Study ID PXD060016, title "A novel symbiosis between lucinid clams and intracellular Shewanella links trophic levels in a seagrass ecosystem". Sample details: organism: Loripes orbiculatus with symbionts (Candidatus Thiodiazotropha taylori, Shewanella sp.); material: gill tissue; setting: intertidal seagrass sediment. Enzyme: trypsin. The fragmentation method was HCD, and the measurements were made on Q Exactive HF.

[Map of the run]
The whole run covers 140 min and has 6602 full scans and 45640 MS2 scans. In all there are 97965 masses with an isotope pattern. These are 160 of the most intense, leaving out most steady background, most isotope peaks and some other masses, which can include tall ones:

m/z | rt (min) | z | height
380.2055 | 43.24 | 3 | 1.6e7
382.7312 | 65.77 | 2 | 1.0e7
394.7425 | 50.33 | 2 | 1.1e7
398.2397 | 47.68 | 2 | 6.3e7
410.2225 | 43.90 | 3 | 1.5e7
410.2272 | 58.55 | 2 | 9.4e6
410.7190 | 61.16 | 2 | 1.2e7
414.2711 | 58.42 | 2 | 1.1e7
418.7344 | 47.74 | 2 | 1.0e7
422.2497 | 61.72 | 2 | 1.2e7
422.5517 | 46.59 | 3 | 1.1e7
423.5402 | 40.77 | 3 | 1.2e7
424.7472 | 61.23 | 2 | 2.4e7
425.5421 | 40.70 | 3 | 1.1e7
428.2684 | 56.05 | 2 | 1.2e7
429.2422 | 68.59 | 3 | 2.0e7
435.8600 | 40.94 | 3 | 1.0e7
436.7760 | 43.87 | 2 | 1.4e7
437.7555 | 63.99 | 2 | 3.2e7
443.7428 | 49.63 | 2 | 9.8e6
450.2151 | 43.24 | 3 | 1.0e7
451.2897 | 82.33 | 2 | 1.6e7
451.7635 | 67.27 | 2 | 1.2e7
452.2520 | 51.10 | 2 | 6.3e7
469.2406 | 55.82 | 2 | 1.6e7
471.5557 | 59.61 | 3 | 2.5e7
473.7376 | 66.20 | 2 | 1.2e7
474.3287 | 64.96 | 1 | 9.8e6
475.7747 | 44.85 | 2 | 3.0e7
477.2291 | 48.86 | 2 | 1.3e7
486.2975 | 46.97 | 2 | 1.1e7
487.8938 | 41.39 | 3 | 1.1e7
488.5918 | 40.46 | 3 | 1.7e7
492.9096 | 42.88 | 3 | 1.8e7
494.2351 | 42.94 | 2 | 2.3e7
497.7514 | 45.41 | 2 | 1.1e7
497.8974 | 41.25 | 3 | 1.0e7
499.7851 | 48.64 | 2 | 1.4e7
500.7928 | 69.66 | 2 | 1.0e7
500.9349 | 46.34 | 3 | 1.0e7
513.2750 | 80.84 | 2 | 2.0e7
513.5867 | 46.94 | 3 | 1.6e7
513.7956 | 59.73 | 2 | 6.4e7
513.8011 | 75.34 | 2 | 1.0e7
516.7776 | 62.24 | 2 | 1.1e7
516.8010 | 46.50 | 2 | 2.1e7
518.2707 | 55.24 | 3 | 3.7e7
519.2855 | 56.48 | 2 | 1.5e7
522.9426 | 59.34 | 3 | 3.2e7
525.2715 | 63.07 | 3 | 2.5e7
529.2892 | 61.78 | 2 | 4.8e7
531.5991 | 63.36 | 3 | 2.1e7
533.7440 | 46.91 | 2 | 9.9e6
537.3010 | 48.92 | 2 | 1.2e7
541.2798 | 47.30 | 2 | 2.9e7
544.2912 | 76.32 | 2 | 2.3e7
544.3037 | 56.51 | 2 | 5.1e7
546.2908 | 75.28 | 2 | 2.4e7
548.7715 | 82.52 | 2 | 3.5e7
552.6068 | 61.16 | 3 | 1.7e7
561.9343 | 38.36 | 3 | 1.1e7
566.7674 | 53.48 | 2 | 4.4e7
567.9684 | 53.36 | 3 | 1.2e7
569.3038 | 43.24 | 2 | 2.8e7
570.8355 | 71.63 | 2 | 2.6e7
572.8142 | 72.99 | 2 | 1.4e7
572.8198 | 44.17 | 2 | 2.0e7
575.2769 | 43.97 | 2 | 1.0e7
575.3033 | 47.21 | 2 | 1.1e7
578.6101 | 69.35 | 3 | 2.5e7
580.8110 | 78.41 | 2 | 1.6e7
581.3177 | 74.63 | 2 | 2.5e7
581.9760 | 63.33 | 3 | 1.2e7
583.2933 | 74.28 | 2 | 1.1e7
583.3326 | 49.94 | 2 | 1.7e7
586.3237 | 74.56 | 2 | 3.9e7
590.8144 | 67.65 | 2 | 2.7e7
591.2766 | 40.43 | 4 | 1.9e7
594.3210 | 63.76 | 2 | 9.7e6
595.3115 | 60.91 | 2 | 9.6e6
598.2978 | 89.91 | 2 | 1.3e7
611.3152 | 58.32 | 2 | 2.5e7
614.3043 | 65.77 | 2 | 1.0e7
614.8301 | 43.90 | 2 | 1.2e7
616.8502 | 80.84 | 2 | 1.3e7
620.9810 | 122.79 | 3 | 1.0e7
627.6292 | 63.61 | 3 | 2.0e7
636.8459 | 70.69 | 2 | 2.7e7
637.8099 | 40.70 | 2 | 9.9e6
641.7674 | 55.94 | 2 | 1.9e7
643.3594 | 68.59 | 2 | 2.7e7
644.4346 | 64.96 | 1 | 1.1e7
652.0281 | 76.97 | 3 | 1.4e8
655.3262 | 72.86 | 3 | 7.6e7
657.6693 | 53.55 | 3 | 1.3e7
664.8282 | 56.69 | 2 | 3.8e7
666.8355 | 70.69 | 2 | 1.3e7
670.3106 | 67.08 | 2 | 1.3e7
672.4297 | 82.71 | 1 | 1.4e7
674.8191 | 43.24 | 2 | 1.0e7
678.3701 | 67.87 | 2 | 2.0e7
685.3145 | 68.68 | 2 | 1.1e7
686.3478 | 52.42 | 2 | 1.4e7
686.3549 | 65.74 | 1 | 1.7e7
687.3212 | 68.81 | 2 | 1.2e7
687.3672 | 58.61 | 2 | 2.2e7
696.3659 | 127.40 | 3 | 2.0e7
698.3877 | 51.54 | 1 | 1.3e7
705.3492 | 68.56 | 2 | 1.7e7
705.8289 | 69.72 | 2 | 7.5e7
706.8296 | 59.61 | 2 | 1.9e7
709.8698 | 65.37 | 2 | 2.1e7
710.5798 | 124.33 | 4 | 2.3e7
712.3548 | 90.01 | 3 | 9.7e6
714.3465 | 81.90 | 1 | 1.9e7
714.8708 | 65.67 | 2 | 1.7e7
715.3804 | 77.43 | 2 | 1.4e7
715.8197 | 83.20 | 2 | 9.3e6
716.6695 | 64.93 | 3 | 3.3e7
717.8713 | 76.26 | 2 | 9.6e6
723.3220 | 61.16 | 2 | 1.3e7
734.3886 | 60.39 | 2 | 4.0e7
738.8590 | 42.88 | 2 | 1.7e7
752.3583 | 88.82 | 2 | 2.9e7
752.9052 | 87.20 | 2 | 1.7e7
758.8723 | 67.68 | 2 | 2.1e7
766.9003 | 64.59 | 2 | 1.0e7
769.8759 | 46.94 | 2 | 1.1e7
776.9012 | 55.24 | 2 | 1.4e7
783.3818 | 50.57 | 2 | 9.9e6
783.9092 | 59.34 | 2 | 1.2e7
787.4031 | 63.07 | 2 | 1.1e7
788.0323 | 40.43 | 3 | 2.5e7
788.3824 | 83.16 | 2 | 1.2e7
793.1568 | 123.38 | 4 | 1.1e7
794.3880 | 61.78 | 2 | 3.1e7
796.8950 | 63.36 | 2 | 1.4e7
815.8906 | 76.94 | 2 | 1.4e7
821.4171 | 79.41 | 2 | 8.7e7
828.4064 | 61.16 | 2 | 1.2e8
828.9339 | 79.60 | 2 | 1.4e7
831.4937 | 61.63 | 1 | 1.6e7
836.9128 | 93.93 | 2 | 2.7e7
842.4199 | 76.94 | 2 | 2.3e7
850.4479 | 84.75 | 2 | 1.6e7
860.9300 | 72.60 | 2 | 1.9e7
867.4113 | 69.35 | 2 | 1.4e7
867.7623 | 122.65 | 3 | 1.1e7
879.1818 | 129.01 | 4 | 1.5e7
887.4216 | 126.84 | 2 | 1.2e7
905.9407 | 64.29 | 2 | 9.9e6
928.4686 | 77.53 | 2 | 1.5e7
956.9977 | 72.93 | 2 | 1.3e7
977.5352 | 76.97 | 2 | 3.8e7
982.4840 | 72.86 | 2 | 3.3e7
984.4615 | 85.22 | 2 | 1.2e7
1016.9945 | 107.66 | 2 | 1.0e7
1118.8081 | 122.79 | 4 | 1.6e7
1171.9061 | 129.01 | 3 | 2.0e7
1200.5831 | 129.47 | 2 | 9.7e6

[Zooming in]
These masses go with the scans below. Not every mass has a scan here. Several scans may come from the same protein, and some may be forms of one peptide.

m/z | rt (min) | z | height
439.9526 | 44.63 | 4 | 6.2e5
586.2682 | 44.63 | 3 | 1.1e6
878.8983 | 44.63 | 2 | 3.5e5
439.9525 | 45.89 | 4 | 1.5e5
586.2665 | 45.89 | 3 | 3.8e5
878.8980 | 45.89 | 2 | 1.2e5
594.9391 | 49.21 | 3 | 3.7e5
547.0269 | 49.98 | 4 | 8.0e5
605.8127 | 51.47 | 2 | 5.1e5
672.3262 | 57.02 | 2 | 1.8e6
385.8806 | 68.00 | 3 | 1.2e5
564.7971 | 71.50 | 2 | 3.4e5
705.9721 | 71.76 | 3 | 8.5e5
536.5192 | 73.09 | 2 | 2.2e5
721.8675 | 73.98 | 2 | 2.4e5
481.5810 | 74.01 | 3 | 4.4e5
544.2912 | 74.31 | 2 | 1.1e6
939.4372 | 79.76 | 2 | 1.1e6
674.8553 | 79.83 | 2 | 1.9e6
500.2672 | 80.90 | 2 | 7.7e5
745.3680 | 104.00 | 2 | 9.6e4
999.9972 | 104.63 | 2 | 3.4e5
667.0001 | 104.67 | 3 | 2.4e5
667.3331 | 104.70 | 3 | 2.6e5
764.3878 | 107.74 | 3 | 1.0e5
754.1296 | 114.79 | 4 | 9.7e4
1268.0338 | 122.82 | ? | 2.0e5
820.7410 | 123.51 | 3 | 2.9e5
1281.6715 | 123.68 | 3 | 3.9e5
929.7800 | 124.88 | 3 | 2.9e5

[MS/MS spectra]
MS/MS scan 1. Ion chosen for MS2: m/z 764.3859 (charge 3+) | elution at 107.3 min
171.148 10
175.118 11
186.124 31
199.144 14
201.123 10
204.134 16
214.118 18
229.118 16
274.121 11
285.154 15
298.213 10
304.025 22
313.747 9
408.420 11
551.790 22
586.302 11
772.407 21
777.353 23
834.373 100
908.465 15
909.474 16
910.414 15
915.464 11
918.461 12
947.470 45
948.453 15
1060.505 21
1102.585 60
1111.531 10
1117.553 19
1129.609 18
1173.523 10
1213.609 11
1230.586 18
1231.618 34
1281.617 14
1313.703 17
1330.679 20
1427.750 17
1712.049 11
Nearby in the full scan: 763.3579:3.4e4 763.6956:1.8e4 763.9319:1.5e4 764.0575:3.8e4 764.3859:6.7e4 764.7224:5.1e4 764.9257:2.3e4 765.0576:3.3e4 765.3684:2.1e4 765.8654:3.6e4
Assignments:
- y2 +GK, 204.134
- y8, 777.353
- y9 +G, 834.373
- y10 +L, 947.470
- y12 +GI, 1117.553
- b3 +MAA, 274.121
- b6 +ALQ, 586.302
- b11, 1060.505
- b13 +IG, 1230.586
- y2-H2O, 186.124
- y13-NH3, 1213.609
- int(AAA), 214.118
- int(GNI), 285.154
Best hit: MAAALQAMTGNIGILGGC[Carbamidomethyl]AEGVGK isolated at M+1, 90%

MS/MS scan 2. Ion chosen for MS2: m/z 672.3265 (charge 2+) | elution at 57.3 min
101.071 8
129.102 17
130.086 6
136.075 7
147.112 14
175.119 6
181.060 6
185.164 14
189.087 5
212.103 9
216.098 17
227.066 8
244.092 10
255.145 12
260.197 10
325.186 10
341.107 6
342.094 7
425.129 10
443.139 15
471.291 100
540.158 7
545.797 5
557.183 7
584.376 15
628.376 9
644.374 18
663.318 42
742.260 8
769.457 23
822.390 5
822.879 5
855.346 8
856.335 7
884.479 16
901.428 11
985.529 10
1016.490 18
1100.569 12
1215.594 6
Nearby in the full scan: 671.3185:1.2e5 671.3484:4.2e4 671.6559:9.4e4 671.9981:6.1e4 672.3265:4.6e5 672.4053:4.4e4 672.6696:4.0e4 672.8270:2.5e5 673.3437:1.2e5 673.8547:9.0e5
Assignments:
- y1 +K, 147.112
- y2 +I, 260.197
- y4 +PN, 471.291
- y5 +I, 584.376
- y7 +GQ, 769.457
- y8 +D, 884.479
- y9 +T, 985.529
- y1-H2O, 129.102
- y1-NH3, 130.086
- b2-H2O, 227.066
- b3-H2O, 341.107
- b3-NH3, 342.094
- b4-NH3, 443.139
- b5-H2O, 557.183
- b7-H2O, 742.260
- b8-H2O, 855.346
- b8-NH3, 856.335
- prec-H2O++, 663.318
- int(PN), 212.103
- int(NT), 216.098
- int(IPN), 325.186
- imm(Q), 101.071
Best hit: EDNTDGQIPNIK, 99%

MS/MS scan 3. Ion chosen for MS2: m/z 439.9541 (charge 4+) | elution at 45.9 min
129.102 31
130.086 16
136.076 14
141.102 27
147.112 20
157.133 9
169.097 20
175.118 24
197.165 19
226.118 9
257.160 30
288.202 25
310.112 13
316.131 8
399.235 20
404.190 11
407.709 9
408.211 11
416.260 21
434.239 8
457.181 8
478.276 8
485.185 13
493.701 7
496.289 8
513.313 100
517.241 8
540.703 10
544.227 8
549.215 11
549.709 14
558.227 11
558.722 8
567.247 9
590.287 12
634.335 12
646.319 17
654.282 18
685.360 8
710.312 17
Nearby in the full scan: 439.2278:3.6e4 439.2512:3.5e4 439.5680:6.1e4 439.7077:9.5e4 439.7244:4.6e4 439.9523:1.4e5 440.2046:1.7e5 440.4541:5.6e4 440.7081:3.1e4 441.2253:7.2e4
Assignments:
- y1 +R, 175.118
- y2 +L, 288.202
- y3 +Q, 416.260
- y4 +P, 513.313
- y4++, 257.160
- b3 +DGH, 310.112
- b4 +F, 457.181
- b9++, 493.701
- b10++ +E, 558.227
- y3-NH3, 399.235
- y4-NH3, 496.289
- b9-NH3++, 485.185
- b10-H2O++, 549.215
- b10-NH3++, 549.709
- int(PQ), 226.118
Best hit: DGHFGKDDNEEPQLR, 99%

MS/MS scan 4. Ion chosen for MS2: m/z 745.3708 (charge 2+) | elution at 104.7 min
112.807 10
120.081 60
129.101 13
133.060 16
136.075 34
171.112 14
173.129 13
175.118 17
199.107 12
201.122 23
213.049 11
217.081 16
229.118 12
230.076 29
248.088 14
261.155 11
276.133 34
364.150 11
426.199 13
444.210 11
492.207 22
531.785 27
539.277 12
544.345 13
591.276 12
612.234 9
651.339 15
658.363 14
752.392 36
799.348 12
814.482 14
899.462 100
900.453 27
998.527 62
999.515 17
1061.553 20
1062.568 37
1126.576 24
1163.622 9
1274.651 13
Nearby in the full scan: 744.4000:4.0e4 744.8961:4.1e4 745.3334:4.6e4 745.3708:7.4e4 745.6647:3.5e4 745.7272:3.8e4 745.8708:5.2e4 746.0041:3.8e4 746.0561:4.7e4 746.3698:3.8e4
Assignments:
- y1 +R, 175.118
- y5, 651.339
- y6 +T, 752.392
- y7 +F, 899.462
- y8 +V, 998.527
- y9 +Q, 1126.576
- b2 +TD, 217.081
- b3 +F, 364.150
- b4 +Q, 492.207
- b5 +V, 591.276
- int(FQ), 276.133
- imm(F), 120.081
- imm(Y), 136.075
Best hit: TDFQVFTELAYR, 99%

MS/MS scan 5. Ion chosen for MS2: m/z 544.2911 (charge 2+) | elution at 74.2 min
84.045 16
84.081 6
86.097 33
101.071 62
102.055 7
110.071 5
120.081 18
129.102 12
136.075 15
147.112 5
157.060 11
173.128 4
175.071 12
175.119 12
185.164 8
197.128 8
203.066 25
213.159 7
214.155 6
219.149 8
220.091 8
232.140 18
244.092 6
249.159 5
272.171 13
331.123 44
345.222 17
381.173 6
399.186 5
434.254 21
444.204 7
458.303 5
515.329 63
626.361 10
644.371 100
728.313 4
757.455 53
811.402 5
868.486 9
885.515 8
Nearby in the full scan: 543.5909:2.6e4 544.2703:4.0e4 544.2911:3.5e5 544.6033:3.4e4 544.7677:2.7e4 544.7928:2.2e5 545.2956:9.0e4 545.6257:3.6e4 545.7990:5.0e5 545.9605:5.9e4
Assignments:
- y1 +R, 175.119
- y2 +G, 232.140
- y3 +L, 345.222
- y4 +L, 458.303
- y5 +G, 515.329
- y6 +E, 644.371
- y7 +I, 757.455
- y8 +Q, 885.515
- b2 +SD, 203.066
- b3 +Q, 331.123
- b4 +I, 444.204
- y6-H2O, 626.361
- y8-NH3, 868.486
- y8-H2O++, 434.254
- a2, 175.071
- int(DQ), 244.092
- imm(E-H2O), 84.045
- imm(L/I), 86.097
- imm(Q), 101.071
- imm(E), 102.055
Best hit: SDQIEGLLGR, 99%

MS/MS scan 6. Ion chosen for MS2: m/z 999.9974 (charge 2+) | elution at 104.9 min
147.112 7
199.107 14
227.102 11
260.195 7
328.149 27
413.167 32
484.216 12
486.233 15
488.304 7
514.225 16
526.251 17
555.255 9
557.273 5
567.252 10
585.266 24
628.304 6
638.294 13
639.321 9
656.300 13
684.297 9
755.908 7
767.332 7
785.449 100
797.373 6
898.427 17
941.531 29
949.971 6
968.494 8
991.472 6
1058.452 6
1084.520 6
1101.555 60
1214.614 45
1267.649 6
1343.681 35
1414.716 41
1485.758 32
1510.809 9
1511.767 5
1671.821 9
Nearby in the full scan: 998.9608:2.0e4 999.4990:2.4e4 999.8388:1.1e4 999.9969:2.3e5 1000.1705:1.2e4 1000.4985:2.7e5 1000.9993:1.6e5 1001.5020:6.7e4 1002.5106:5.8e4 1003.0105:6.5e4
Assignments:
- y1 +K, 147.112
- y2 +I, 260.195
- y4 +DI, 488.304
- y9, 941.531
- y10 +C[Carbamidomethyl], 1101.555
- y12 +EI, 1343.681
- y13 +A, 1414.716
- y14 +A, 1485.758
- y15 +W, 1671.821
- b2 +TP, 199.107
- b3 +E, 328.149
- b4 +W, 514.225
- b5 +A, 585.266
- b6 +A, 656.300
- b8 +EI, 898.427
- b9 +C[Carbamidomethyl], 1058.452
- y10-NH3, 1084.520
- b5-H2O, 567.252
- b6-H2O, 638.294
- b7-H2O, 767.332
- a4, 486.233
- a5, 557.273
- a6, 628.304
- prec-NH3++, 991.472
- int(PE), 227.102
- int(PAED), 413.167
- int(PEWA), 484.216
- int(PAEDI), 526.251
- int(PEWAA), 555.255
- int(PEWAAE), 684.297
Best hit: TPEWAAEIC[Carbamidomethyl]GVPAEDIIK, 99%

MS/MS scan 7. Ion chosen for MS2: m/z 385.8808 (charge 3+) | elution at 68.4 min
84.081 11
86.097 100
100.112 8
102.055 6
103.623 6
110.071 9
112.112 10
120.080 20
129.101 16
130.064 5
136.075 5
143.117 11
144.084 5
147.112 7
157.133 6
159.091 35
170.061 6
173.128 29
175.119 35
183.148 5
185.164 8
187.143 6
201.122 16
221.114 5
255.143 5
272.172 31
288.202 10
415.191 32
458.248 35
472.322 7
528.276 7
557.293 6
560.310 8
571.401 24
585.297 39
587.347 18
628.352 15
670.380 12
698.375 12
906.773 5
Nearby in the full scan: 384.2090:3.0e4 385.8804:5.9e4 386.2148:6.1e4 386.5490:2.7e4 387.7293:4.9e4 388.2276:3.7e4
Assignments:
- y1 +R, 175.119
- y2 +P, 272.172
- y3 +W, 458.248
- y5 +GL, 628.352
- b3 +REE, 415.191
- b4 +I, 528.276
- b5 +G, 585.297
- b6 +L, 698.375
- y2-NH3, 255.143
- y3-NH3++, 221.114
- imm(L/I), 86.097
- imm(E), 102.055
- imm(W), 159.091
Best hit: REEIGLWPR, 99%

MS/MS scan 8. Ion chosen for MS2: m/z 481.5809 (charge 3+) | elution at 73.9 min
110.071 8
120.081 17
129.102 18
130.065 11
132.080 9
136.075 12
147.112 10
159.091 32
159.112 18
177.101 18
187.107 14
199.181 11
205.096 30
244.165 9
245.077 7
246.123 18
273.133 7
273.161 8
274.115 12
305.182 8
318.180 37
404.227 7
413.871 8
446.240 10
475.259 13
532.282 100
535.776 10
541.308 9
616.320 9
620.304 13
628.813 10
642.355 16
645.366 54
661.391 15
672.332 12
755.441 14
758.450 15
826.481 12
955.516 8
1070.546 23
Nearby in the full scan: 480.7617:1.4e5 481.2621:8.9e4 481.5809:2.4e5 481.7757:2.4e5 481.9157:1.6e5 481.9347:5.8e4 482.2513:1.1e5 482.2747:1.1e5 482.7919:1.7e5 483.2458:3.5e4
Assignments:
- y1 +K, 147.112
- y3 +AS, 305.182
- y5 +HV, 541.308
- y6 +T, 642.355
- y7 +L, 755.441
- y8 +A, 826.481
- y9 +E, 955.516
- y10 +D, 1070.546
- y10++, 535.776
- y11++ +W, 628.813
- y12++ +S, 672.332
- b2 +VS, 187.107
- y1-H2O, 129.102
- y11-NH3++, 620.304
- a2, 159.112
- imm(H), 110.071
- imm(W), 159.091
Best hit: VSWDEALTHVASK, 99%

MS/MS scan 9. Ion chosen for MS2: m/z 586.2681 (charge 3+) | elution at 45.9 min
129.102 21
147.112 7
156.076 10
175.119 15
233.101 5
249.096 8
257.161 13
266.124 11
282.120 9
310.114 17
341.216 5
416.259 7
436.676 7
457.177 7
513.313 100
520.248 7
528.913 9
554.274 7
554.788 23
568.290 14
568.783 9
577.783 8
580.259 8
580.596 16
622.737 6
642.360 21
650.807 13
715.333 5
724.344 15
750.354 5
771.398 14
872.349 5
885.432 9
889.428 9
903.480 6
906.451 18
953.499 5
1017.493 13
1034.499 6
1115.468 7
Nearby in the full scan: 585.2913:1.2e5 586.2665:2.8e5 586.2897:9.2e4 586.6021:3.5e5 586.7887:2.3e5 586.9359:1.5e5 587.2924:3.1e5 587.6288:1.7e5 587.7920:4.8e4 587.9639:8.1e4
The same neutral mass as scan 3, in a different charge state and at about the same time. Shared peaks include that scan's b3, b4, y1, y3, y4 and y4++.
Assignments:
- y1 +R, 175.119
- y3 +QL, 416.259
- y4 +P, 513.313
- y4++, 257.161
- y5 +E, 642.360
- y6 +E, 771.398
- y7 +N, 885.432
- y11++, 650.807
- y12++ +F, 724.344
- y13+++ +H, 528.913
- b3 +DGH, 310.114
- b4 +F, 457.177
- b8, 872.349
- b8++, 436.676
- b11++ +NEE, 622.737
- y12-H2O++, 715.333
- a3, 282.120
- prec-H2O+++, 580.259
- prec-NH3+++, 580.596
Best hit: DGHFGKDDNEEPQLR, 99%

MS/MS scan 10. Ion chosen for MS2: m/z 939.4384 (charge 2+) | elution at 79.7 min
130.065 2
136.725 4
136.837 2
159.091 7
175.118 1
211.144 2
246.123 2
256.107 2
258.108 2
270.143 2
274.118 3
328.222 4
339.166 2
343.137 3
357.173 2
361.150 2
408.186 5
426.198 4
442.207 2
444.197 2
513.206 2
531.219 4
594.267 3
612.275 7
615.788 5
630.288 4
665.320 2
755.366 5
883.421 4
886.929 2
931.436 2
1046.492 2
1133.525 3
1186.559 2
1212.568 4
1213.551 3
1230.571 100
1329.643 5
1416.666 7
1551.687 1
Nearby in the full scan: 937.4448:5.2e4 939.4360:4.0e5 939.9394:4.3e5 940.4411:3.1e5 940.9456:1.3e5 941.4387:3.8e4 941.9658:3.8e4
Assignments:
- y1 +R, 175.118
- y7, 755.366
- y8 +Q, 883.421
- y9 +Y, 1046.492
- y10 +S, 1133.525
- y11 +P, 1230.571
- y11++, 615.788
- y12 +V, 1329.643
- y12++, 665.320
- y13 +S, 1416.666
- y11-H2O, 1212.568
- y11-NH3, 1213.551
- b3-H2O, 258.108
- b5-H2O, 531.219
- b6-H2O, 630.288
- int(SW-CO), 246.123
- int(SW-H2O), 256.107
- int(SW), 274.118
- int(SSW-H2O), 343.137
- int(SSW), 361.150
- imm(W), 159.091
Best hit: TSSWSVPSYQGTTFSSR, 99%

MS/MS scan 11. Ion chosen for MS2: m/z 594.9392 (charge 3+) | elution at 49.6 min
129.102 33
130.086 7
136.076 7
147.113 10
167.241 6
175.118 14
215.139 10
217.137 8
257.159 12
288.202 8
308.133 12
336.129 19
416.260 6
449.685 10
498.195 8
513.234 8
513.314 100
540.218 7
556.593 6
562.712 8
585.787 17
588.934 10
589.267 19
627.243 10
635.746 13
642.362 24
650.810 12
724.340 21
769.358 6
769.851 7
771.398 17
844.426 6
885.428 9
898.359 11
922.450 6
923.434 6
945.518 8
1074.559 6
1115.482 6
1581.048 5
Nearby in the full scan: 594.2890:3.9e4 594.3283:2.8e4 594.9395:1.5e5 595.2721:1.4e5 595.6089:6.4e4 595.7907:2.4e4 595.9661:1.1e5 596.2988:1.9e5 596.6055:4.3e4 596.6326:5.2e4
Relative to scan 3, the neutral mass is about 26.01 Da heavier. The peaks in common include that scan's y1, y2, y3, y4 and y4++. Moved by the same mass: that scan's b3 to 336.129.
Assignments:
- y1 +R, 175.118
- y2 +L, 288.202
- y3 +Q, 416.260
- y4 +P, 513.314
- y4++, 257.159
- y5 +E, 642.362
- y6 +E, 771.398
- y7 +N, 885.428
- y9 +DD, 1115.482
- y11++ +GK, 650.810
- y12++ +F, 724.340
- b3 +[Delta:H(2)C(2)]-DGH, 336.129
- b5 +FG, 540.218
- b8 +KDD, 898.359
- b8++, 449.685
- b11++ +NEE, 635.746
- b9-NH3++, 498.195
- b10-NH3++, 562.712
- b11-NH3++, 627.243
- a3, 308.133
- prec-H2O+++, 588.934
- prec-NH3+++, 589.267
Best hit: [Delta:H(2)C(2)]-DGHFGKDDNEEPQLR, 85%

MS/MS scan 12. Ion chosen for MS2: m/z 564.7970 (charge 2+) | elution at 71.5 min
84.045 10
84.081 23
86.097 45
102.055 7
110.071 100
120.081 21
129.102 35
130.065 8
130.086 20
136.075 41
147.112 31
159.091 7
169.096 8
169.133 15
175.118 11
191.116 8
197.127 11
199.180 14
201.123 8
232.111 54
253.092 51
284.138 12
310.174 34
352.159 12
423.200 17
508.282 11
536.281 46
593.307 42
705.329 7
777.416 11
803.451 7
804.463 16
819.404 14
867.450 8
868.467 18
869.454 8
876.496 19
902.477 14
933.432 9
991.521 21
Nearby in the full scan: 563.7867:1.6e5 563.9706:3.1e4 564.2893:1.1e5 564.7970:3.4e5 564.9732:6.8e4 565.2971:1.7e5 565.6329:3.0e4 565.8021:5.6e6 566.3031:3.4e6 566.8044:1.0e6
Assignments:
- y1 +K, 147.112
- y2 +Y, 310.174
- y4 +PW, 593.307
- y7 +VAL, 876.496
- y8 +D, 991.521
- b2 +HD, 253.092
- b3 +V, 352.159
- b4 +A, 423.200
- b5 +L, 536.281
- b7 +PW, 819.404
- y1-H2O, 129.102
- y1-NH3, 130.086
- a5, 508.282
- int(PW), 284.138
- imm(K-NH3), 84.081
- imm(L/I), 86.097
- imm(H), 110.071
- imm(Y), 136.075
- imm(W), 159.091
Best hit: HDVALPWYK, 99%

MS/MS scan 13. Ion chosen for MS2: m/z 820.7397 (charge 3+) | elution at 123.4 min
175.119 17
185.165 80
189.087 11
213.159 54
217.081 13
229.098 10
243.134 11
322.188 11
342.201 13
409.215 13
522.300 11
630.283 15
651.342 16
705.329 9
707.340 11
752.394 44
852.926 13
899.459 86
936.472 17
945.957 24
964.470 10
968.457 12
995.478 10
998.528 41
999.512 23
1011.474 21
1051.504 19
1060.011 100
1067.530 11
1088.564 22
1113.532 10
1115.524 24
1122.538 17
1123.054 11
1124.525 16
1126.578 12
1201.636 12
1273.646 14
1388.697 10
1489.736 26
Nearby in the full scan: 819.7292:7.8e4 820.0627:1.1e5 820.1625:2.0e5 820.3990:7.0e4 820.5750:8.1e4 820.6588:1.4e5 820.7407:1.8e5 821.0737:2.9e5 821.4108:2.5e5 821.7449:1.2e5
Against scan 4, the neutral mass is about 970.47 Da heavier. Shared peaks include that scan's y1, y5, y6, y7, y8 and y9.
Assignments:
- y1 +R, 175.119
- y3 +AY, 409.215
- y4 +L, 522.300
- y5 +E, 651.342
- y6 +T, 752.394
- y7 +F, 899.459
- y8 +V, 998.528
- y9 +Q, 1126.578
- y10 +F, 1273.646
- y11 +D, 1388.697
- y12 +T, 1489.736
- y14++ +SK, 852.926
- y16++ +GE, 945.957
- y17++ +M, 1011.474
- y18++ +P, 1060.011
- y19++ +E, 1124.525
- b2 +VI, 213.159
- b3 +E, 342.201
- y18-NH3++, 1051.504
- y19-H2O++, 1115.524
- a2, 185.165
- int(ES-CO), 189.087
- int(ES), 217.081
- int(PM), 229.098
- int(IE), 243.134
Best hit: VIEPMGESKTDFQVFTELAYR, 99%

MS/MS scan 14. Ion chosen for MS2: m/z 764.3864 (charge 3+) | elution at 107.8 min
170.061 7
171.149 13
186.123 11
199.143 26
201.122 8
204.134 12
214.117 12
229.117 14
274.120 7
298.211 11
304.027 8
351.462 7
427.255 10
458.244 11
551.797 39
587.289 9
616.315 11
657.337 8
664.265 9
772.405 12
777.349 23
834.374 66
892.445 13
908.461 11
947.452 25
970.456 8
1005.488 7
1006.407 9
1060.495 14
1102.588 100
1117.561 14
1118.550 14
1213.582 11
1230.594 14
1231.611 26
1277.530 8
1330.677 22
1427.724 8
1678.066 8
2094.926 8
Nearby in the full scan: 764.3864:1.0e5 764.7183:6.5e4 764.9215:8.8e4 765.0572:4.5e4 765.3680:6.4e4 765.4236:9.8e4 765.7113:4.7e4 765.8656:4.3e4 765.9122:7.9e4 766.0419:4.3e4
Assignments:
- y2 +GK, 204.134
- y8, 777.349
- y9 +G, 834.374
- y10 +L, 947.452
- y12 +GI, 1117.561
- b3 +MAA, 274.120
- b5 +AL, 458.244
- b7 +QA, 657.337
- b11, 1060.495
- b13 +IG, 1230.594
- y2-H2O, 186.123
- b13-NH3, 1213.582
- int(AAA), 214.117
Best hit: MAAALQAMTGNIGILGGC[Carbamidomethyl]AEGVGK isolated at M+1, 90%

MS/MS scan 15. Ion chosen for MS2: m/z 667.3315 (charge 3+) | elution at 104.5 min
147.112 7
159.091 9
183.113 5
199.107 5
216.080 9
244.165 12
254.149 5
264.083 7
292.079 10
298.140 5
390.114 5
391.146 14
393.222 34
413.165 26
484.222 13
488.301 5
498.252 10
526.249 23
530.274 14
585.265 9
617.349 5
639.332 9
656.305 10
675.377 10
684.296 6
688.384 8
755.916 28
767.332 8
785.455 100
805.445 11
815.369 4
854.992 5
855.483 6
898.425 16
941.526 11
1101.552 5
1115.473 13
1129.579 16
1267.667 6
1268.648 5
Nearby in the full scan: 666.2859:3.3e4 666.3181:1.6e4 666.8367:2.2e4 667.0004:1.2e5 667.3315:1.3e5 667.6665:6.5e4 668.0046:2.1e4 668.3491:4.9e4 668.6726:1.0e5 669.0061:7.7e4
Assignments:
- y1 +K, 147.112
- y4 +DII, 488.301
- y5 +E, 617.349
- y6 +A, 688.384
- y7++ +P, 393.222
- y9 +GV, 941.526
- y10 +C[Carbamidomethyl], 1101.552
- b2 +TP, 199.107
- b5 +EWA, 585.265
- b6 +A, 656.305
- b8 +EI, 898.425
- b10 +C[Carbamidomethyl]G, 1115.473
- b7-H2O, 767.332
- int(GVP), 254.149
- int(PAE), 298.140
- int(PAED), 413.165
- int(PAEDI), 526.249
- int(PAEDII), 639.332
- int(PEWAAE), 684.296
- imm(W), 159.091
Best hit: TPEWAAEIC[Carbamidomethyl]GVPAEDIIK isolated at M+1, 99%

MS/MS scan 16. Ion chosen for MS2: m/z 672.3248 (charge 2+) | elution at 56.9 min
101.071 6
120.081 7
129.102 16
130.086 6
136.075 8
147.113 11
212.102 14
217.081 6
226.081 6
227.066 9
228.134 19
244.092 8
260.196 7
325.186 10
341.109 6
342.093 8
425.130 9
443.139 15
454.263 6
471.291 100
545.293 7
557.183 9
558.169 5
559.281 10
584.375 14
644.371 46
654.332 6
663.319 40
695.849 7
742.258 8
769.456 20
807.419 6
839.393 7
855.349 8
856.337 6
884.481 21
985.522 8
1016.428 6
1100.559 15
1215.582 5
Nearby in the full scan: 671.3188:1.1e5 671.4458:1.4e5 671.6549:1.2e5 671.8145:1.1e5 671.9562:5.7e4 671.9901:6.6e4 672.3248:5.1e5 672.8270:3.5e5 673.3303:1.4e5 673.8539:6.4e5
The same precursor as scan 2 and at about the same time. Shared peaks include that scan's y1, y2, y4, y5, y7, y8 and y9.
Assignments:
- y1 +K, 147.113
- y2 +I, 260.196
- y4 +PN, 471.291
- y5 +I, 584.375
- y7 +GQ, 769.456
- y8 +D, 884.481
- y9 +T, 985.522
- y1-H2O, 129.102
- y1-NH3, 130.086
- y4-NH3, 454.263
- b2-H2O, 227.066
- b3-H2O, 341.109
- b3-NH3, 342.093
- b4-NH3, 443.139
- b5-H2O, 557.183
- b5-NH3, 558.169
- b7-H2O, 742.258
- b8-H2O, 855.349
- b8-NH3, 856.337
- a2, 217.081
- prec-H2O++, 663.319
- int(PN), 212.102
- int(NI), 228.134
- int(IPN), 325.186
- imm(Q), 101.071
Best hit: EDNTDGQIPNIK, 90%; or ENDTDGQIPNIK, 10%
Two adjacent residues could be the other way round.

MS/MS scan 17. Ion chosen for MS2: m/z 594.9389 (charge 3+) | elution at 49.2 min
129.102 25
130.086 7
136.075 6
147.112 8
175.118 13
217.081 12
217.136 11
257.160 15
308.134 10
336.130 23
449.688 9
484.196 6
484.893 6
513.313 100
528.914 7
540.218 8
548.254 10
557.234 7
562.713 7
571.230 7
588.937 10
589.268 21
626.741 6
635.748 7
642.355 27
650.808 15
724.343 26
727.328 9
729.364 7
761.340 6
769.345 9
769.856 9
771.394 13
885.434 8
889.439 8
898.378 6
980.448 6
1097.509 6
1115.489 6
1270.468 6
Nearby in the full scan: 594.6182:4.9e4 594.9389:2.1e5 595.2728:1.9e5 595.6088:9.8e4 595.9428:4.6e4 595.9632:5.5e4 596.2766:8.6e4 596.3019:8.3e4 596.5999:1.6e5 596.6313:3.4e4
Same precursor as scan 11 and at about the same time. Recurring here: scan 11's y4, y4++, y5, y6, y7, y9, y11++ and y12++.
Assignments:
- y1 +R, 175.118
- y4 +PQL, 513.313
- y4++, 257.160
- y5 +E, 642.355
- y6 +E, 771.394
- y7 +N, 885.434
- y9 +DD, 1115.489
- y11++ +GK, 650.808
- y12++ +F, 724.343
- y13+++ +H, 528.914
- b3 +[Delta:H(2)C(2)]-DGH, 336.130
- b5 +FG, 540.218
- b8 +KDD, 898.378
- b8++, 449.688
- b10++ +NE, 571.230
- b11++ +E, 635.748
- b10-NH3++, 562.713
- b11-H2O++, 626.741
- a3, 308.134
- prec-H2O+++, 588.937
- prec-NH3+++, 589.268
Best hit: [Delta:H(2)C(2)]-DGHFGKDDNEEPQLR, 85%

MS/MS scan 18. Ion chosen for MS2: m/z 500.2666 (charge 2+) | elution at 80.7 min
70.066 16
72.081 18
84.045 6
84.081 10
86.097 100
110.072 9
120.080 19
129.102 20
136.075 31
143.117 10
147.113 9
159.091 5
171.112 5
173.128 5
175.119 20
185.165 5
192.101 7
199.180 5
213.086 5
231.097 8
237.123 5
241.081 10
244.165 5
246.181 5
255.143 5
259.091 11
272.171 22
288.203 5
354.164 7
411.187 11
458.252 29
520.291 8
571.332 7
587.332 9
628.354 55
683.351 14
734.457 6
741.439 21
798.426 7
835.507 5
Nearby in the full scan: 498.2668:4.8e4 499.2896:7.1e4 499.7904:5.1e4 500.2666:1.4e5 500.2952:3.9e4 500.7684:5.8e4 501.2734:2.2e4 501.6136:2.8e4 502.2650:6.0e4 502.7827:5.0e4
Relative to scan 7, the neutral mass is about 156.10 Da lighter. Recurring here: scan 7's y1, y2, y3 and y5. Shifted by that mass: scan 7's b3 to 259.091 (b2 here).
Assignments:
- y1 +R, 175.119
- y2 +P, 272.171
- y3 +W, 458.252
- y4 +L, 571.332
- y5 +G, 628.354
- y6 +I, 741.439
- b2 +EE, 259.091
- y2-NH3, 255.143
- b2-H2O, 241.081
- b3-H2O, 354.164
- b4-H2O, 411.187
- a2, 231.097
- int(IG-CO), 143.117
- int(IG), 171.112
- imm(P), 70.066
- imm(E-H2O), 84.045
- imm(L/I), 86.097
- imm(W), 159.091
Best hit: EEIGLWPR, 99%

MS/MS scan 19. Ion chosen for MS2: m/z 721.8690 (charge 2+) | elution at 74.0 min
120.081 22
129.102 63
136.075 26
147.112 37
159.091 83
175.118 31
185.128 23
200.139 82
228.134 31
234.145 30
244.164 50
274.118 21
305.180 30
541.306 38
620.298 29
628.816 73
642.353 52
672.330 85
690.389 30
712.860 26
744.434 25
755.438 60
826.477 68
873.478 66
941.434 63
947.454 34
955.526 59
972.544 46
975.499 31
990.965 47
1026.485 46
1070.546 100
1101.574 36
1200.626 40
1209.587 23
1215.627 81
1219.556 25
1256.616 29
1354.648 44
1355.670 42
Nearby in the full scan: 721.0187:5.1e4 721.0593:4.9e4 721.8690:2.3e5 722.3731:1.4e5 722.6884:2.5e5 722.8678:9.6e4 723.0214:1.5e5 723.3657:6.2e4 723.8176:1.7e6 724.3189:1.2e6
The same neutral mass as scan 8, in a different charge state and at about the same time. Recurring here: scan 8's y5, y6, y7, y8, y9, y10, y11++ and y12++.
Assignments:
- y1 +K, 147.112
- y2 +S, 234.145
- y3 +A, 305.180
- y5 +HV, 541.306
- y6 +T, 642.353
- y7 +L, 755.438
- y8 +A, 826.477
- y9 +E, 955.526
- y10 +D, 1070.546
- y11 +W, 1256.616
- y11++, 628.816
- y12++ +S, 672.330
- b11, 1209.587
- y1-H2O, 129.102
- y11-NH3++, 620.298
- prec-H2O++, 712.860
- int(AL), 185.128
- int(SW), 274.118
- imm(W), 159.091
Best hit: VSWDEALTHVASK, 99%

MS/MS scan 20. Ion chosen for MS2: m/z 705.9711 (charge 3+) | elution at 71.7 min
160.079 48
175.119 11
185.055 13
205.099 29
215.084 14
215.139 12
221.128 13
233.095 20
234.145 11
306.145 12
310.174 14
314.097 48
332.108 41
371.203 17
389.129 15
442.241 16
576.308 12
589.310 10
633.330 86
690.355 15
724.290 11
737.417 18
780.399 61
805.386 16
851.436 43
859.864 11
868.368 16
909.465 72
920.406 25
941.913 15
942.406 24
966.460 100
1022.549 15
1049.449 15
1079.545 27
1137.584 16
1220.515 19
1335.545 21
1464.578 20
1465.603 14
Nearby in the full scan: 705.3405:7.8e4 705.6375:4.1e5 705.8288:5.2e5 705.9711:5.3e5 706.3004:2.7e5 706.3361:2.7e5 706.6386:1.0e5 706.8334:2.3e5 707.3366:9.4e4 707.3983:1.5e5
Assignments:
- y2 +SK, 234.145
- y3 +H, 371.203
- y4 +A, 442.241
- y5 +F, 589.310
- y6 +T, 690.355
- y7 +D, 805.386
- y8 +D, 920.406
- y9 +E, 1049.449
- y11 +GN, 1220.515
- y12 +D, 1335.545
- y13 +E, 1464.578
- y16++ +GTI, 868.368
- y17++ +F, 941.913
- b2 +MT, 233.095
- y13-NH3++, 724.290
- y16-NH3++, 859.864
- b2-H2O, 215.084
- a2, 205.099
- int(TFG), 306.145
- int(DDT-H2O), 314.097
- int(DDT), 332.108
Best hit: MTFGTIEDGNEDDTFAHSK isolated at M+1, 99%

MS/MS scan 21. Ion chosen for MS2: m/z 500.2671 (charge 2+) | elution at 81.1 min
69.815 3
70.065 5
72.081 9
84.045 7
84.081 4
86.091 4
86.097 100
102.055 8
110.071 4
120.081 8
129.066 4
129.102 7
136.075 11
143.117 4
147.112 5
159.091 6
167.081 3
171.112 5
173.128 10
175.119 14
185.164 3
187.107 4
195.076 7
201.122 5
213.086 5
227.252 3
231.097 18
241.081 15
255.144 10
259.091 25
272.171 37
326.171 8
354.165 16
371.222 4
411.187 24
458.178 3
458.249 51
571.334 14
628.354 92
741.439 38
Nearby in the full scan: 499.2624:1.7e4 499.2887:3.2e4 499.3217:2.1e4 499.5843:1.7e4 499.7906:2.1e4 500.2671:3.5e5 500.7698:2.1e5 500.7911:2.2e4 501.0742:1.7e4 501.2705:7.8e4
Same precursor as scan 18 and at about the same time. Recurring here: that scan's b2, y1, y2, y3, y4, y5 and y6.
Assignments:
- y1 +R, 175.119
- y2 +P, 272.171
- y3 +W, 458.249
- y4 +L, 571.334
- y5 +G, 628.354
- y6 +I, 741.439
- y6++, 371.222
- b2 +EE, 259.091
- y2-NH3, 255.144
- b2-H2O, 241.081
- b3-H2O, 354.165
- b4-H2O, 411.187
- a1, 102.055
- a2, 231.097
- int(IG-CO), 143.117
- int(IG), 171.112
- imm(P), 70.065
- imm(E-H2O), 84.045
- imm(L/I), 86.097
- imm(W), 159.091
Best hit: EEIGLWPR, 99%

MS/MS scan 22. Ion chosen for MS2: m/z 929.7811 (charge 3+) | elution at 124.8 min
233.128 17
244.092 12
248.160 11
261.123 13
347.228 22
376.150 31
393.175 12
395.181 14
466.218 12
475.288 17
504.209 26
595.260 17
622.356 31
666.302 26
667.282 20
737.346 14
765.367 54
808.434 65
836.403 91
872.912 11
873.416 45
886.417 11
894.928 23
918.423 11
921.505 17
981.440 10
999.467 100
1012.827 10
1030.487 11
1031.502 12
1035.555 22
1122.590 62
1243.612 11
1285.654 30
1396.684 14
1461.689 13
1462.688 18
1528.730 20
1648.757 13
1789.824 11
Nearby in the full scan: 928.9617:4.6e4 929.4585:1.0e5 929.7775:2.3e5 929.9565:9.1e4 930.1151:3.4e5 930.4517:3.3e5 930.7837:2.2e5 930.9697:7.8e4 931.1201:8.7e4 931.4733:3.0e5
Assignments:
- y3 +SIK, 347.228
- y4 +Q, 475.288
- y5 +F, 622.356
- y6 +W, 808.434
- y8 +NI, 1035.555
- y9 +S, 1122.590
- y10 +Y, 1285.654
- y12 +DQ, 1528.730
- y14++ +PY, 894.928
- b3 +AWH, 395.181
- b4 +A, 466.218
- b5 +E, 595.260
- b6 +A, 666.302
- b7 +V, 765.367
- b8 +A, 836.403
- b9 +Y, 999.467
- y11-NH3, 1396.684
- y14-NH3++, 886.417
- int(YP-CO), 233.128
- int(DQ), 244.092
- int(YP), 261.123
- int(PYD), 376.150
- int(PYDQ), 504.209
Best hit: AWHAEAVAYPYDQYSNIWFQSIK, 99%

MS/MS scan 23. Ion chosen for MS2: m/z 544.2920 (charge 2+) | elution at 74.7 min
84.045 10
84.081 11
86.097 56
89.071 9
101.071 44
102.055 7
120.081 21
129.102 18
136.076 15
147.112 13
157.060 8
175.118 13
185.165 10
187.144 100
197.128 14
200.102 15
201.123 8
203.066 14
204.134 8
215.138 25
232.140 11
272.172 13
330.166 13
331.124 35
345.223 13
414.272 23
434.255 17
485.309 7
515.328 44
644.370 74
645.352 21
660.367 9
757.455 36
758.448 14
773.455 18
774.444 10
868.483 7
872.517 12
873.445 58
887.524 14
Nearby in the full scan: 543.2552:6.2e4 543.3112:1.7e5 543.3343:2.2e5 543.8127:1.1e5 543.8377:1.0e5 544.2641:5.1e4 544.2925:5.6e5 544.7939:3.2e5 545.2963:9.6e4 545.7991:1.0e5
Same precursor as scan 5 and at about the same time. Shared peaks include that scan's b2, b3, y1, y2, y3, y5, y6 and y7.
Assignments:
- y1 +R, 175.118
- y2 +G, 232.140
- y3 +L, 345.223
- y5 +GL, 515.328
- y6 +E, 644.370
- y7 +I, 757.455
- b2 +SD, 203.066
- b3 +Q, 331.124
- y8-NH3, 868.483
- y8-H2O++, 434.255
- imm(E-H2O), 84.045
- imm(L/I), 86.097
- imm(Q), 101.071
- imm(E), 102.055
Best hit: SDQIEGLLGR, 99%

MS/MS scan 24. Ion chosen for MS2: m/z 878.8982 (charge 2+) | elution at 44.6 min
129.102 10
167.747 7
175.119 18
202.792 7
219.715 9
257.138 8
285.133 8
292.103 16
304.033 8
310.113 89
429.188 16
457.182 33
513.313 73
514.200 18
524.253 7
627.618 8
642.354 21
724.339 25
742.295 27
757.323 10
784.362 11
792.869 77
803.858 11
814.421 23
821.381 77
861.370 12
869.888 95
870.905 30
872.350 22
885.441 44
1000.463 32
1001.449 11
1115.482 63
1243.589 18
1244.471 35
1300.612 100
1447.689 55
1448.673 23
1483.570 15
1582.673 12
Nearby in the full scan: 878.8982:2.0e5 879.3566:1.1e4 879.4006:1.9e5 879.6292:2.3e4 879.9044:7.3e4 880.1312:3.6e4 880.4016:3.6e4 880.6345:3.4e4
The same neutral mass as scan 9, in a different charge state. Recurring here: that scan's b3, b4, b8, y1, y4, y5, y7 and y12++.
Assignments:
- y1 +R, 175.119
- y4 +PQL, 513.313
- y5 +E, 642.354
- y7 +NE, 885.441
- y8 +D, 1000.463
- y9 +D, 1115.482
- y10 +K, 1243.589
- y11 +G, 1300.612
- y12 +F, 1447.689
- y12++, 724.339
- y13++ +H, 792.869
- y14++ +G, 821.381
- b3 +DGH, 310.113
- b4 +F, 457.182
- b5 +G, 514.200
- b7 +KD, 757.323
- b8 +D, 872.350
- b11 +NEE, 1244.471
- b14 +PQL, 1582.673
- y13-NH3++, 784.362
- b3-H2O, 292.103
- a4, 429.188
- prec-H2O++, 869.888
- int(HF-CO), 257.138
- int(HF), 285.133
Best hit: DGHFGKDDNEEPQLR, 99%

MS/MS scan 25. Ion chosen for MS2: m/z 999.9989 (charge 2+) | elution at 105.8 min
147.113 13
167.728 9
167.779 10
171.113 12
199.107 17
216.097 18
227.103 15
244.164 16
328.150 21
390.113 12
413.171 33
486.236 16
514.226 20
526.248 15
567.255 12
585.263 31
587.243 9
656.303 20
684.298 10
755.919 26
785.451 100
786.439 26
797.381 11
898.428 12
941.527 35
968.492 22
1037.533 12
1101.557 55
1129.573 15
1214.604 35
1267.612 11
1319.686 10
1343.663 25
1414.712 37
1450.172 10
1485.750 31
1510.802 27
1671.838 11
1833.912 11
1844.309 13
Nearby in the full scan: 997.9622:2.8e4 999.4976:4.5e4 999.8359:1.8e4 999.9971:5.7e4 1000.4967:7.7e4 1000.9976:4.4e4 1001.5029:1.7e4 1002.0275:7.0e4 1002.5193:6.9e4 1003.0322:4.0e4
Same precursor as scan 6. Shared peaks include that scan's b6, b8, y1, y9, y10, y13, y14 and y15.
Assignments:
- y1 +K, 147.113
- y9, 941.527
- y10 +C[Carbamidomethyl], 1101.557
- y13 +AEI, 1414.712
- y14 +A, 1485.750
- y15 +W, 1671.838
- b2 +TP, 199.107
- b3 +E, 328.150
- b4 +W, 514.226
- b5 +A, 585.263
- b6 +A, 656.303
- b8 +EI, 898.428
- b5-H2O, 567.255
- a2, 171.113
- a4, 486.236
- int(PE), 227.103
- int(PAEDI), 526.248
- int(PEWAAE), 684.298
Best hit: TPEWAAEIC[Carbamidomethyl]GVPAEDIIK, 99%

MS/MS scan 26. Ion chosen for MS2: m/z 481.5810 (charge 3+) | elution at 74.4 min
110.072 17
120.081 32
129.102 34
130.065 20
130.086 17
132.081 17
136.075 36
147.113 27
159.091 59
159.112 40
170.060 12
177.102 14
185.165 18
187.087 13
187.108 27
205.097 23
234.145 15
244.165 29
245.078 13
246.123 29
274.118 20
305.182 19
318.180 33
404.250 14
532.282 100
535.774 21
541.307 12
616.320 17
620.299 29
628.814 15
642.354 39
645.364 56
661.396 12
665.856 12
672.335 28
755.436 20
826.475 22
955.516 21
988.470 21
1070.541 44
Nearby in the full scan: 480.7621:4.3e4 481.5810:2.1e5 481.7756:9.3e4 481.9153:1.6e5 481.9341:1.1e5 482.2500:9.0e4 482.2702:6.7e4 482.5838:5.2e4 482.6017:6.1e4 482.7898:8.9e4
Same precursor as scan 8 and at about the same time. The peaks in common include that scan's y6, y7, y8, y9, y10, y10++, y11++ and y12++.
Assignments:
- y1 +K, 147.113
- y2 +S, 234.145
- y3 +A, 305.182
- y4 +V, 404.250
- y5 +H, 541.307
- y6 +T, 642.354
- y7 +L, 755.436
- y8 +A, 826.475
- y9 +E, 955.516
- y10 +D, 1070.541
- y10++, 535.774
- y11++ +W, 628.814
- y12++ +S, 672.335
- b2 +VS, 187.108
- y1-H2O, 129.102
- y1-NH3, 130.086
- y11-NH3++, 620.299
- a2, 159.112
- int(DE), 245.078
- int(SW-CO), 246.123
- int(SW), 274.118
- imm(H), 110.072
- imm(W), 159.091
Best hit: VSWDEALTHVASK, 99%

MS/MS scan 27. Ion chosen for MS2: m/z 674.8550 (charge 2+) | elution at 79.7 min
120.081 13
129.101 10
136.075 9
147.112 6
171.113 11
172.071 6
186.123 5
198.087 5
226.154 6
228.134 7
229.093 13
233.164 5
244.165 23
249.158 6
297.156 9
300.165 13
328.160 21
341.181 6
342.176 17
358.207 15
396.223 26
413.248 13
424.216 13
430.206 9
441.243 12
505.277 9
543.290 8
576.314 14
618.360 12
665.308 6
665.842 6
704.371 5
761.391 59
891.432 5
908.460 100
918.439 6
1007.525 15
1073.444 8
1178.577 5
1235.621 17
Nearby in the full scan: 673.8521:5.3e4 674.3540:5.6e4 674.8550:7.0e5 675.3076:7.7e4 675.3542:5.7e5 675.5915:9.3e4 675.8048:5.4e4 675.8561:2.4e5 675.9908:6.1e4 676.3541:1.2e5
Assignments:
- y1 +K, 147.112
- y2 +P, 244.165
- y3 +N, 358.207
- y4 +F, 505.277
- y5 +A, 576.314
- y6 +Q, 704.371
- y7 +G, 761.391
- y8 +F, 908.460
- y9 +V, 1007.525
- y12 +GGN, 1235.621
- b2 +IG, 171.113
- b3 +G, 228.134
- b4 +N, 342.176
- b5 +V, 441.243
- y1-H2O, 129.101
- y2-H2O, 226.154
- y3-NH3, 341.181
- y8-NH3, 891.432
- b5-NH3, 424.216
- a5, 413.248
- prec-H2O++, 665.842
- int(GN), 172.071
- int(GGN), 229.093
- int(GGNV), 328.160
- int(AFNP), 430.206
- imm(F), 120.081
Best hit: IGGNVFGQAFNPK, 99%

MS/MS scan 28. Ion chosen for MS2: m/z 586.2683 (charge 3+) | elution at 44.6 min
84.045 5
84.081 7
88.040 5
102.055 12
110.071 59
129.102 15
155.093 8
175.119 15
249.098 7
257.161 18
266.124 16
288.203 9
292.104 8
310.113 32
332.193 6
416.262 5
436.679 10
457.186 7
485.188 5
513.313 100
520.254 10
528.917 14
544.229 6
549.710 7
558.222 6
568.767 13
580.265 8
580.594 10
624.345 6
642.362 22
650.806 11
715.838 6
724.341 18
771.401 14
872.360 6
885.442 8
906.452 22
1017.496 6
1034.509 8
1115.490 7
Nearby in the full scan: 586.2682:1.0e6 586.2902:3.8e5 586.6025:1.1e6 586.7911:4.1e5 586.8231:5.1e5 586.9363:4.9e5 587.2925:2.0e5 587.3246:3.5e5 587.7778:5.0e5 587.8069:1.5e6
Same precursor as scan 9. Shared peaks include that scan's y4, y4++, y5, y6, y7, y11++, y12++ and y13+++.
Assignments:
- y1 +R, 175.119
- y2 +L, 288.203
- y3 +Q, 416.262
- y4 +P, 513.313
- y4++, 257.161
- y5 +E, 642.362
- y6 +E, 771.401
- y7 +N, 885.442
- y9 +DD, 1115.490
- y11++ +GK, 650.806
- y12++ +F, 724.341
- y13+++ +H, 528.917
- b3 +DGH, 310.113
- b4 +F, 457.186
- b8, 872.360
- b8++, 436.679
- b10++ +NE, 558.222
- y5-H2O, 624.345
- y12-NH3++, 715.838
- b3-H2O, 292.104
- b9-NH3++, 485.188
- b10-NH3++, 549.710
- a1, 88.040
- prec-H2O+++, 580.265
- prec-NH3+++, 580.594
- imm(E-H2O), 84.045
- imm(K-NH3), 84.081
- imm(E), 102.055
- imm(H), 110.071
Best hit: DGHFGKDDNEEPQLR, 99%

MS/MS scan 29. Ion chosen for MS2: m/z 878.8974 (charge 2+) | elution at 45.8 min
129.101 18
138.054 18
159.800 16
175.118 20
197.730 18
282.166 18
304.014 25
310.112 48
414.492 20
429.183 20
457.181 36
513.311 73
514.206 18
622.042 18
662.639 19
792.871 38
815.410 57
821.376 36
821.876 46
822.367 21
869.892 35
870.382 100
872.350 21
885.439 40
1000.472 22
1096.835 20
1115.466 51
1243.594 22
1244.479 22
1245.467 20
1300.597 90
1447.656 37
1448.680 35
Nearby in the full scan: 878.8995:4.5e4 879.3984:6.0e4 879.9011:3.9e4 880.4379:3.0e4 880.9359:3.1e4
Same precursor as scan 24. Shared peaks include scan 24's y1, y4, y7, y8, y10, y11, y13++ and y14++.
Assignments:
- y1 +R, 175.118
- y4 +PQL, 513.311
- y7 +NEE, 885.439
- y8 +D, 1000.472
- y10 +KD, 1243.594
- y11 +G, 1300.597
- y12 +F, 1447.656
- y13++ +H, 792.871
- y14++ +G, 821.376
- b3 +DGH, 310.112
- b4 +F, 457.181
- b5 +G, 514.206
- b8 +KDD, 872.350
- b11 +NEE, 1244.479
- a4, 429.183
- prec-H2O++, 869.892
- prec-NH3++, 870.382
- y14++ 13C, 821.876
Best hit: DGHFGKDDNEEPQLR, 99%

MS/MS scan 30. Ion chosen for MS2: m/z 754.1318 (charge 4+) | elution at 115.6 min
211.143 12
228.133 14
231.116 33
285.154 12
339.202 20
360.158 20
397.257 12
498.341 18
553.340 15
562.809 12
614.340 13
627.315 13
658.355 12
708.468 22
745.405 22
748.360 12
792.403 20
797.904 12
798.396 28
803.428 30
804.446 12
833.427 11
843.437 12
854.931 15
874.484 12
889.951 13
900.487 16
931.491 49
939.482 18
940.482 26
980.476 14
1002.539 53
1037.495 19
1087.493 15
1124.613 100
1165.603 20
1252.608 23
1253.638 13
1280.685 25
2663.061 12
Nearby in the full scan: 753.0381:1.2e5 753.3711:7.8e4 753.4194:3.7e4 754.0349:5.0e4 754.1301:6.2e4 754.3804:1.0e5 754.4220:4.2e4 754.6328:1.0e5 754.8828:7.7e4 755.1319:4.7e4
Assignments:
- y3 +LHK, 397.257
- y5 +GV, 553.340
- y7 +SY, 803.428
- y8 +A, 874.484
- y9 +G, 931.491
- y10 +A, 1002.539
- y11 +Y, 1165.603
- y12 +S, 1252.608
- y14++ +DQ, 748.360
- y15++ +V, 797.904
- y17++ +AL, 889.951
- y18++ +T, 940.482
- y18+++, 627.315
- b2 +MV, 231.116
- b3 +E, 360.158
- b8, 980.476
- b9 +G, 1037.495
Best hit: MVEIKDTYGPTALVDQSYAGASYGVLHK, 99%

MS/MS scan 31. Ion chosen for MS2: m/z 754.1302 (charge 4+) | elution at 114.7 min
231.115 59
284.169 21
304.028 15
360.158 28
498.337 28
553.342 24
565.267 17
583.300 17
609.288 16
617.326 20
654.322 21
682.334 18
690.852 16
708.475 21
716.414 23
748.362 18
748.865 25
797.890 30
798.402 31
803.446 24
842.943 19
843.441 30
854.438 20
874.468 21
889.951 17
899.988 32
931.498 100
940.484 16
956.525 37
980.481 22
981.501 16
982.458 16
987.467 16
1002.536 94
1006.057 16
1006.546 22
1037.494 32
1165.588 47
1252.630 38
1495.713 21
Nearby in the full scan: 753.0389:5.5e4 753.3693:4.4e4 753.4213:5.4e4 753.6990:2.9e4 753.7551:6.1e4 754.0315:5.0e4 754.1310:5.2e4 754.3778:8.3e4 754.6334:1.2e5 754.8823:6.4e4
The same precursor as scan 30. The peaks in common include scan 30's y9, y10, y11, y12, y14++, y15++, y17++ and y18++.
Assignments:
- y2 +HK, 284.169
- y5 +GVL, 553.342
- y6 +Y, 716.414
- y7 +S, 803.446
- y8 +A, 874.468
- y9 +G, 931.498
- y10 +A, 1002.536
- y11 +Y, 1165.588
- y11++, 583.300
- y12 +S, 1252.630
- y13++ +Q, 690.852
- y14 +D, 1495.713
- y14++, 748.362
- y15++ +V, 797.890
- y16++ +L, 854.438
- y17++ +A, 889.951
- y18++ +T, 940.484
- b2 +MV, 231.115
- b3 +E, 360.158
- b8, 980.481
- b9 +G, 1037.494
- y13-NH3++, 682.334
- b11-H2O++, 609.288
- y14++ 13C, 748.865
Best hit: MVEIKDTYGPTALVDQSYAGASYGVLHK, 99%

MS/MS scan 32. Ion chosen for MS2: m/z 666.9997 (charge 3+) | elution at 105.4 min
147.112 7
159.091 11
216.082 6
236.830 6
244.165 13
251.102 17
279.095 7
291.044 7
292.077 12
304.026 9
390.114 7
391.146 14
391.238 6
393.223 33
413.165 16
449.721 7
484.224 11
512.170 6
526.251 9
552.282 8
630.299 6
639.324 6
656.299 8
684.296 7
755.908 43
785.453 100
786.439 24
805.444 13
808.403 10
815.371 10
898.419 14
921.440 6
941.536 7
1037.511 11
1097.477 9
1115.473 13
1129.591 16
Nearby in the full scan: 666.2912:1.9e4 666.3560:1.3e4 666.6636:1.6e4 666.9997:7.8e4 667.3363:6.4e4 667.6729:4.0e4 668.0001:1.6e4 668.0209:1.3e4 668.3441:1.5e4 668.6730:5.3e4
The same neutral mass as scan 6, at another charge. Shared peaks include that scan's b6, b8, y1 and y9.
Assignments:
- y1 +K, 147.112
- y7, 785.453
- y7++, 393.223
- y9 +GV, 941.536
- b6, 656.299
- b8 +EI, 898.419
- b10 +C[Carbamidomethyl]G, 1115.473
- b10-H2O, 1097.477
- int(PAED), 413.165
- int(PAEDI), 526.251
- int(PEWAAE), 684.296
- imm(W), 159.091
Best hit: TPEWAAEIC[Carbamidomethyl]GVPAEDIIK, 90%

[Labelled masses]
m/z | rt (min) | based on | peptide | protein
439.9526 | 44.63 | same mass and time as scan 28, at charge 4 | DGHFGKDDNEEPQLR | Molybdopterin-dependent oxidoreductase (A0A9E4P588)
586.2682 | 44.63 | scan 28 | DGHFGKDDNEEPQLR | Molybdopterin-dependent oxidoreductase (A0A9E4P588)
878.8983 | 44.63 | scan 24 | DGHFGKDDNEEPQLR | Molybdopterin-dependent oxidoreductase (A0A9E4P588)
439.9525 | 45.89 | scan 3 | DGHFGKDDNEEPQLR | Molybdopterin-dependent oxidoreductase (A0A9E4P588)
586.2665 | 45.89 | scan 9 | DGHFGKDDNEEPQLR | Molybdopterin-dependent oxidoreductase (A0A9E4P588)
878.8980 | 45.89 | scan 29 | DGHFGKDDNEEPQLR | Molybdopterin-dependent oxidoreductase (A0A9E4P588)
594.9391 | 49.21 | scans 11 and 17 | [Delta:H(2)C(2)]-DGHFGKDDNEEPQLR | Molybdopterin-dependent oxidoreductase (A0A9E4P588)
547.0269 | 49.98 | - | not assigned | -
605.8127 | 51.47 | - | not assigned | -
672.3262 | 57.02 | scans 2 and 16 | EDNTDGQIPNIK | Molybdopterin-dependent oxidoreductase (A0A9E4P588) (or a close relative)
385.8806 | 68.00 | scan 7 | REEIGLWPR | Molybdopterin-dependent oxidoreductase (A0A9E4P588)
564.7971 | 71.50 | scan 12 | HDVALPWYK | Molybdopterin-dependent oxidoreductase (A0A9E4P588)
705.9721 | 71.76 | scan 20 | MTFGTIEDGNEDDTFAHSK isolated at M+1 | Molybdopterin-dependent oxidoreductase (A0A9E4P588)
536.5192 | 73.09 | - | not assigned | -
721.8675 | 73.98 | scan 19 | VSWDEALTHVASK | Molybdopterin-dependent oxidoreductase (A0A9E4P588)
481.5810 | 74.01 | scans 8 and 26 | VSWDEALTHVASK | Molybdopterin-dependent oxidoreductase (A0A9E4P588)
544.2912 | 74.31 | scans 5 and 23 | SDQIEGLLGR | Molybdopterin-dependent oxidoreductase (A0A9E4P588)
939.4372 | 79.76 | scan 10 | TSSWSVPSYQGTTFSSR | Molybdopterin-dependent oxidoreductase (A0A9E4P588)
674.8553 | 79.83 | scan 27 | IGGNVFGQAFNPK | Molybdopterin-dependent oxidoreductase (A0A9E4P588)
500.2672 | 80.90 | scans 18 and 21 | EEIGLWPR | Molybdopterin-dependent oxidoreductase (A0A9E4P588)
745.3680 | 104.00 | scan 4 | TDFQVFTELAYR | Molybdopterin-dependent oxidoreductase (A0A9E4P588)
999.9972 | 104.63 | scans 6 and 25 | TPEWAAEIC[Carbamidomethyl]GVPAEDIIK | Molybdopterin-dependent oxidoreductase (A0A9E4P588)
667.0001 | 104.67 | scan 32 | TPEWAAEIC[Carbamidomethyl]GVPAEDIIK | Molybdopterin-dependent oxidoreductase (A0A9E4P588)
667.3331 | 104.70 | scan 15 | TPEWAAEIC[Carbamidomethyl]GVPAEDIIK isolated at M+1 | Molybdopterin-dependent oxidoreductase (A0A9E4P588)
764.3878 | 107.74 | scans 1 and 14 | MAAALQAMTGNIGILGGC[Carbamidomethyl]AEGVGK isolated at M+1 | Molybdopterin-dependent oxidoreductase (A0A9E4P588)
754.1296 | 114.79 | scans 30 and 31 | MVEIKDTYGPTALVDQSYAGASYGVLHK | Molybdopterin-dependent oxidoreductase (A0A9E4P588)
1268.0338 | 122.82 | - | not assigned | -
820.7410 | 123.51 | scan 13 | VIEPMGESKTDFQVFTELAYR | Molybdopterin-dependent oxidoreductase (A0A9E4P588)
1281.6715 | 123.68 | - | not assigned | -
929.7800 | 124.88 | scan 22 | AWHAEAVAYPYDQYSNIWFQSIK | Molybdopterin-dependent oxidoreductase (A0A9E4P588)

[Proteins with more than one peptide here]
- Scans 1, 2, 3, 4, 5, 6, 7, 8, 9, 10, 11, 12, 13, 14, 15, 16, 17, 18, 19, 20, 21, 22, 23, 24, 25, 26, 27, 28, 29, 30, 31 and 32: 16 peptides of Molybdopterin-dependent oxidoreductase (JAZ07_09075, A0A9E4P588, Candidatus Thiodiazotropha). These scans cover residues 99-113, 149-199, 208-243, 359-376, 407-453, 469-489, 545-553 and 563-596 of its 854 residues. 1 of the peptides could also come from a close relative.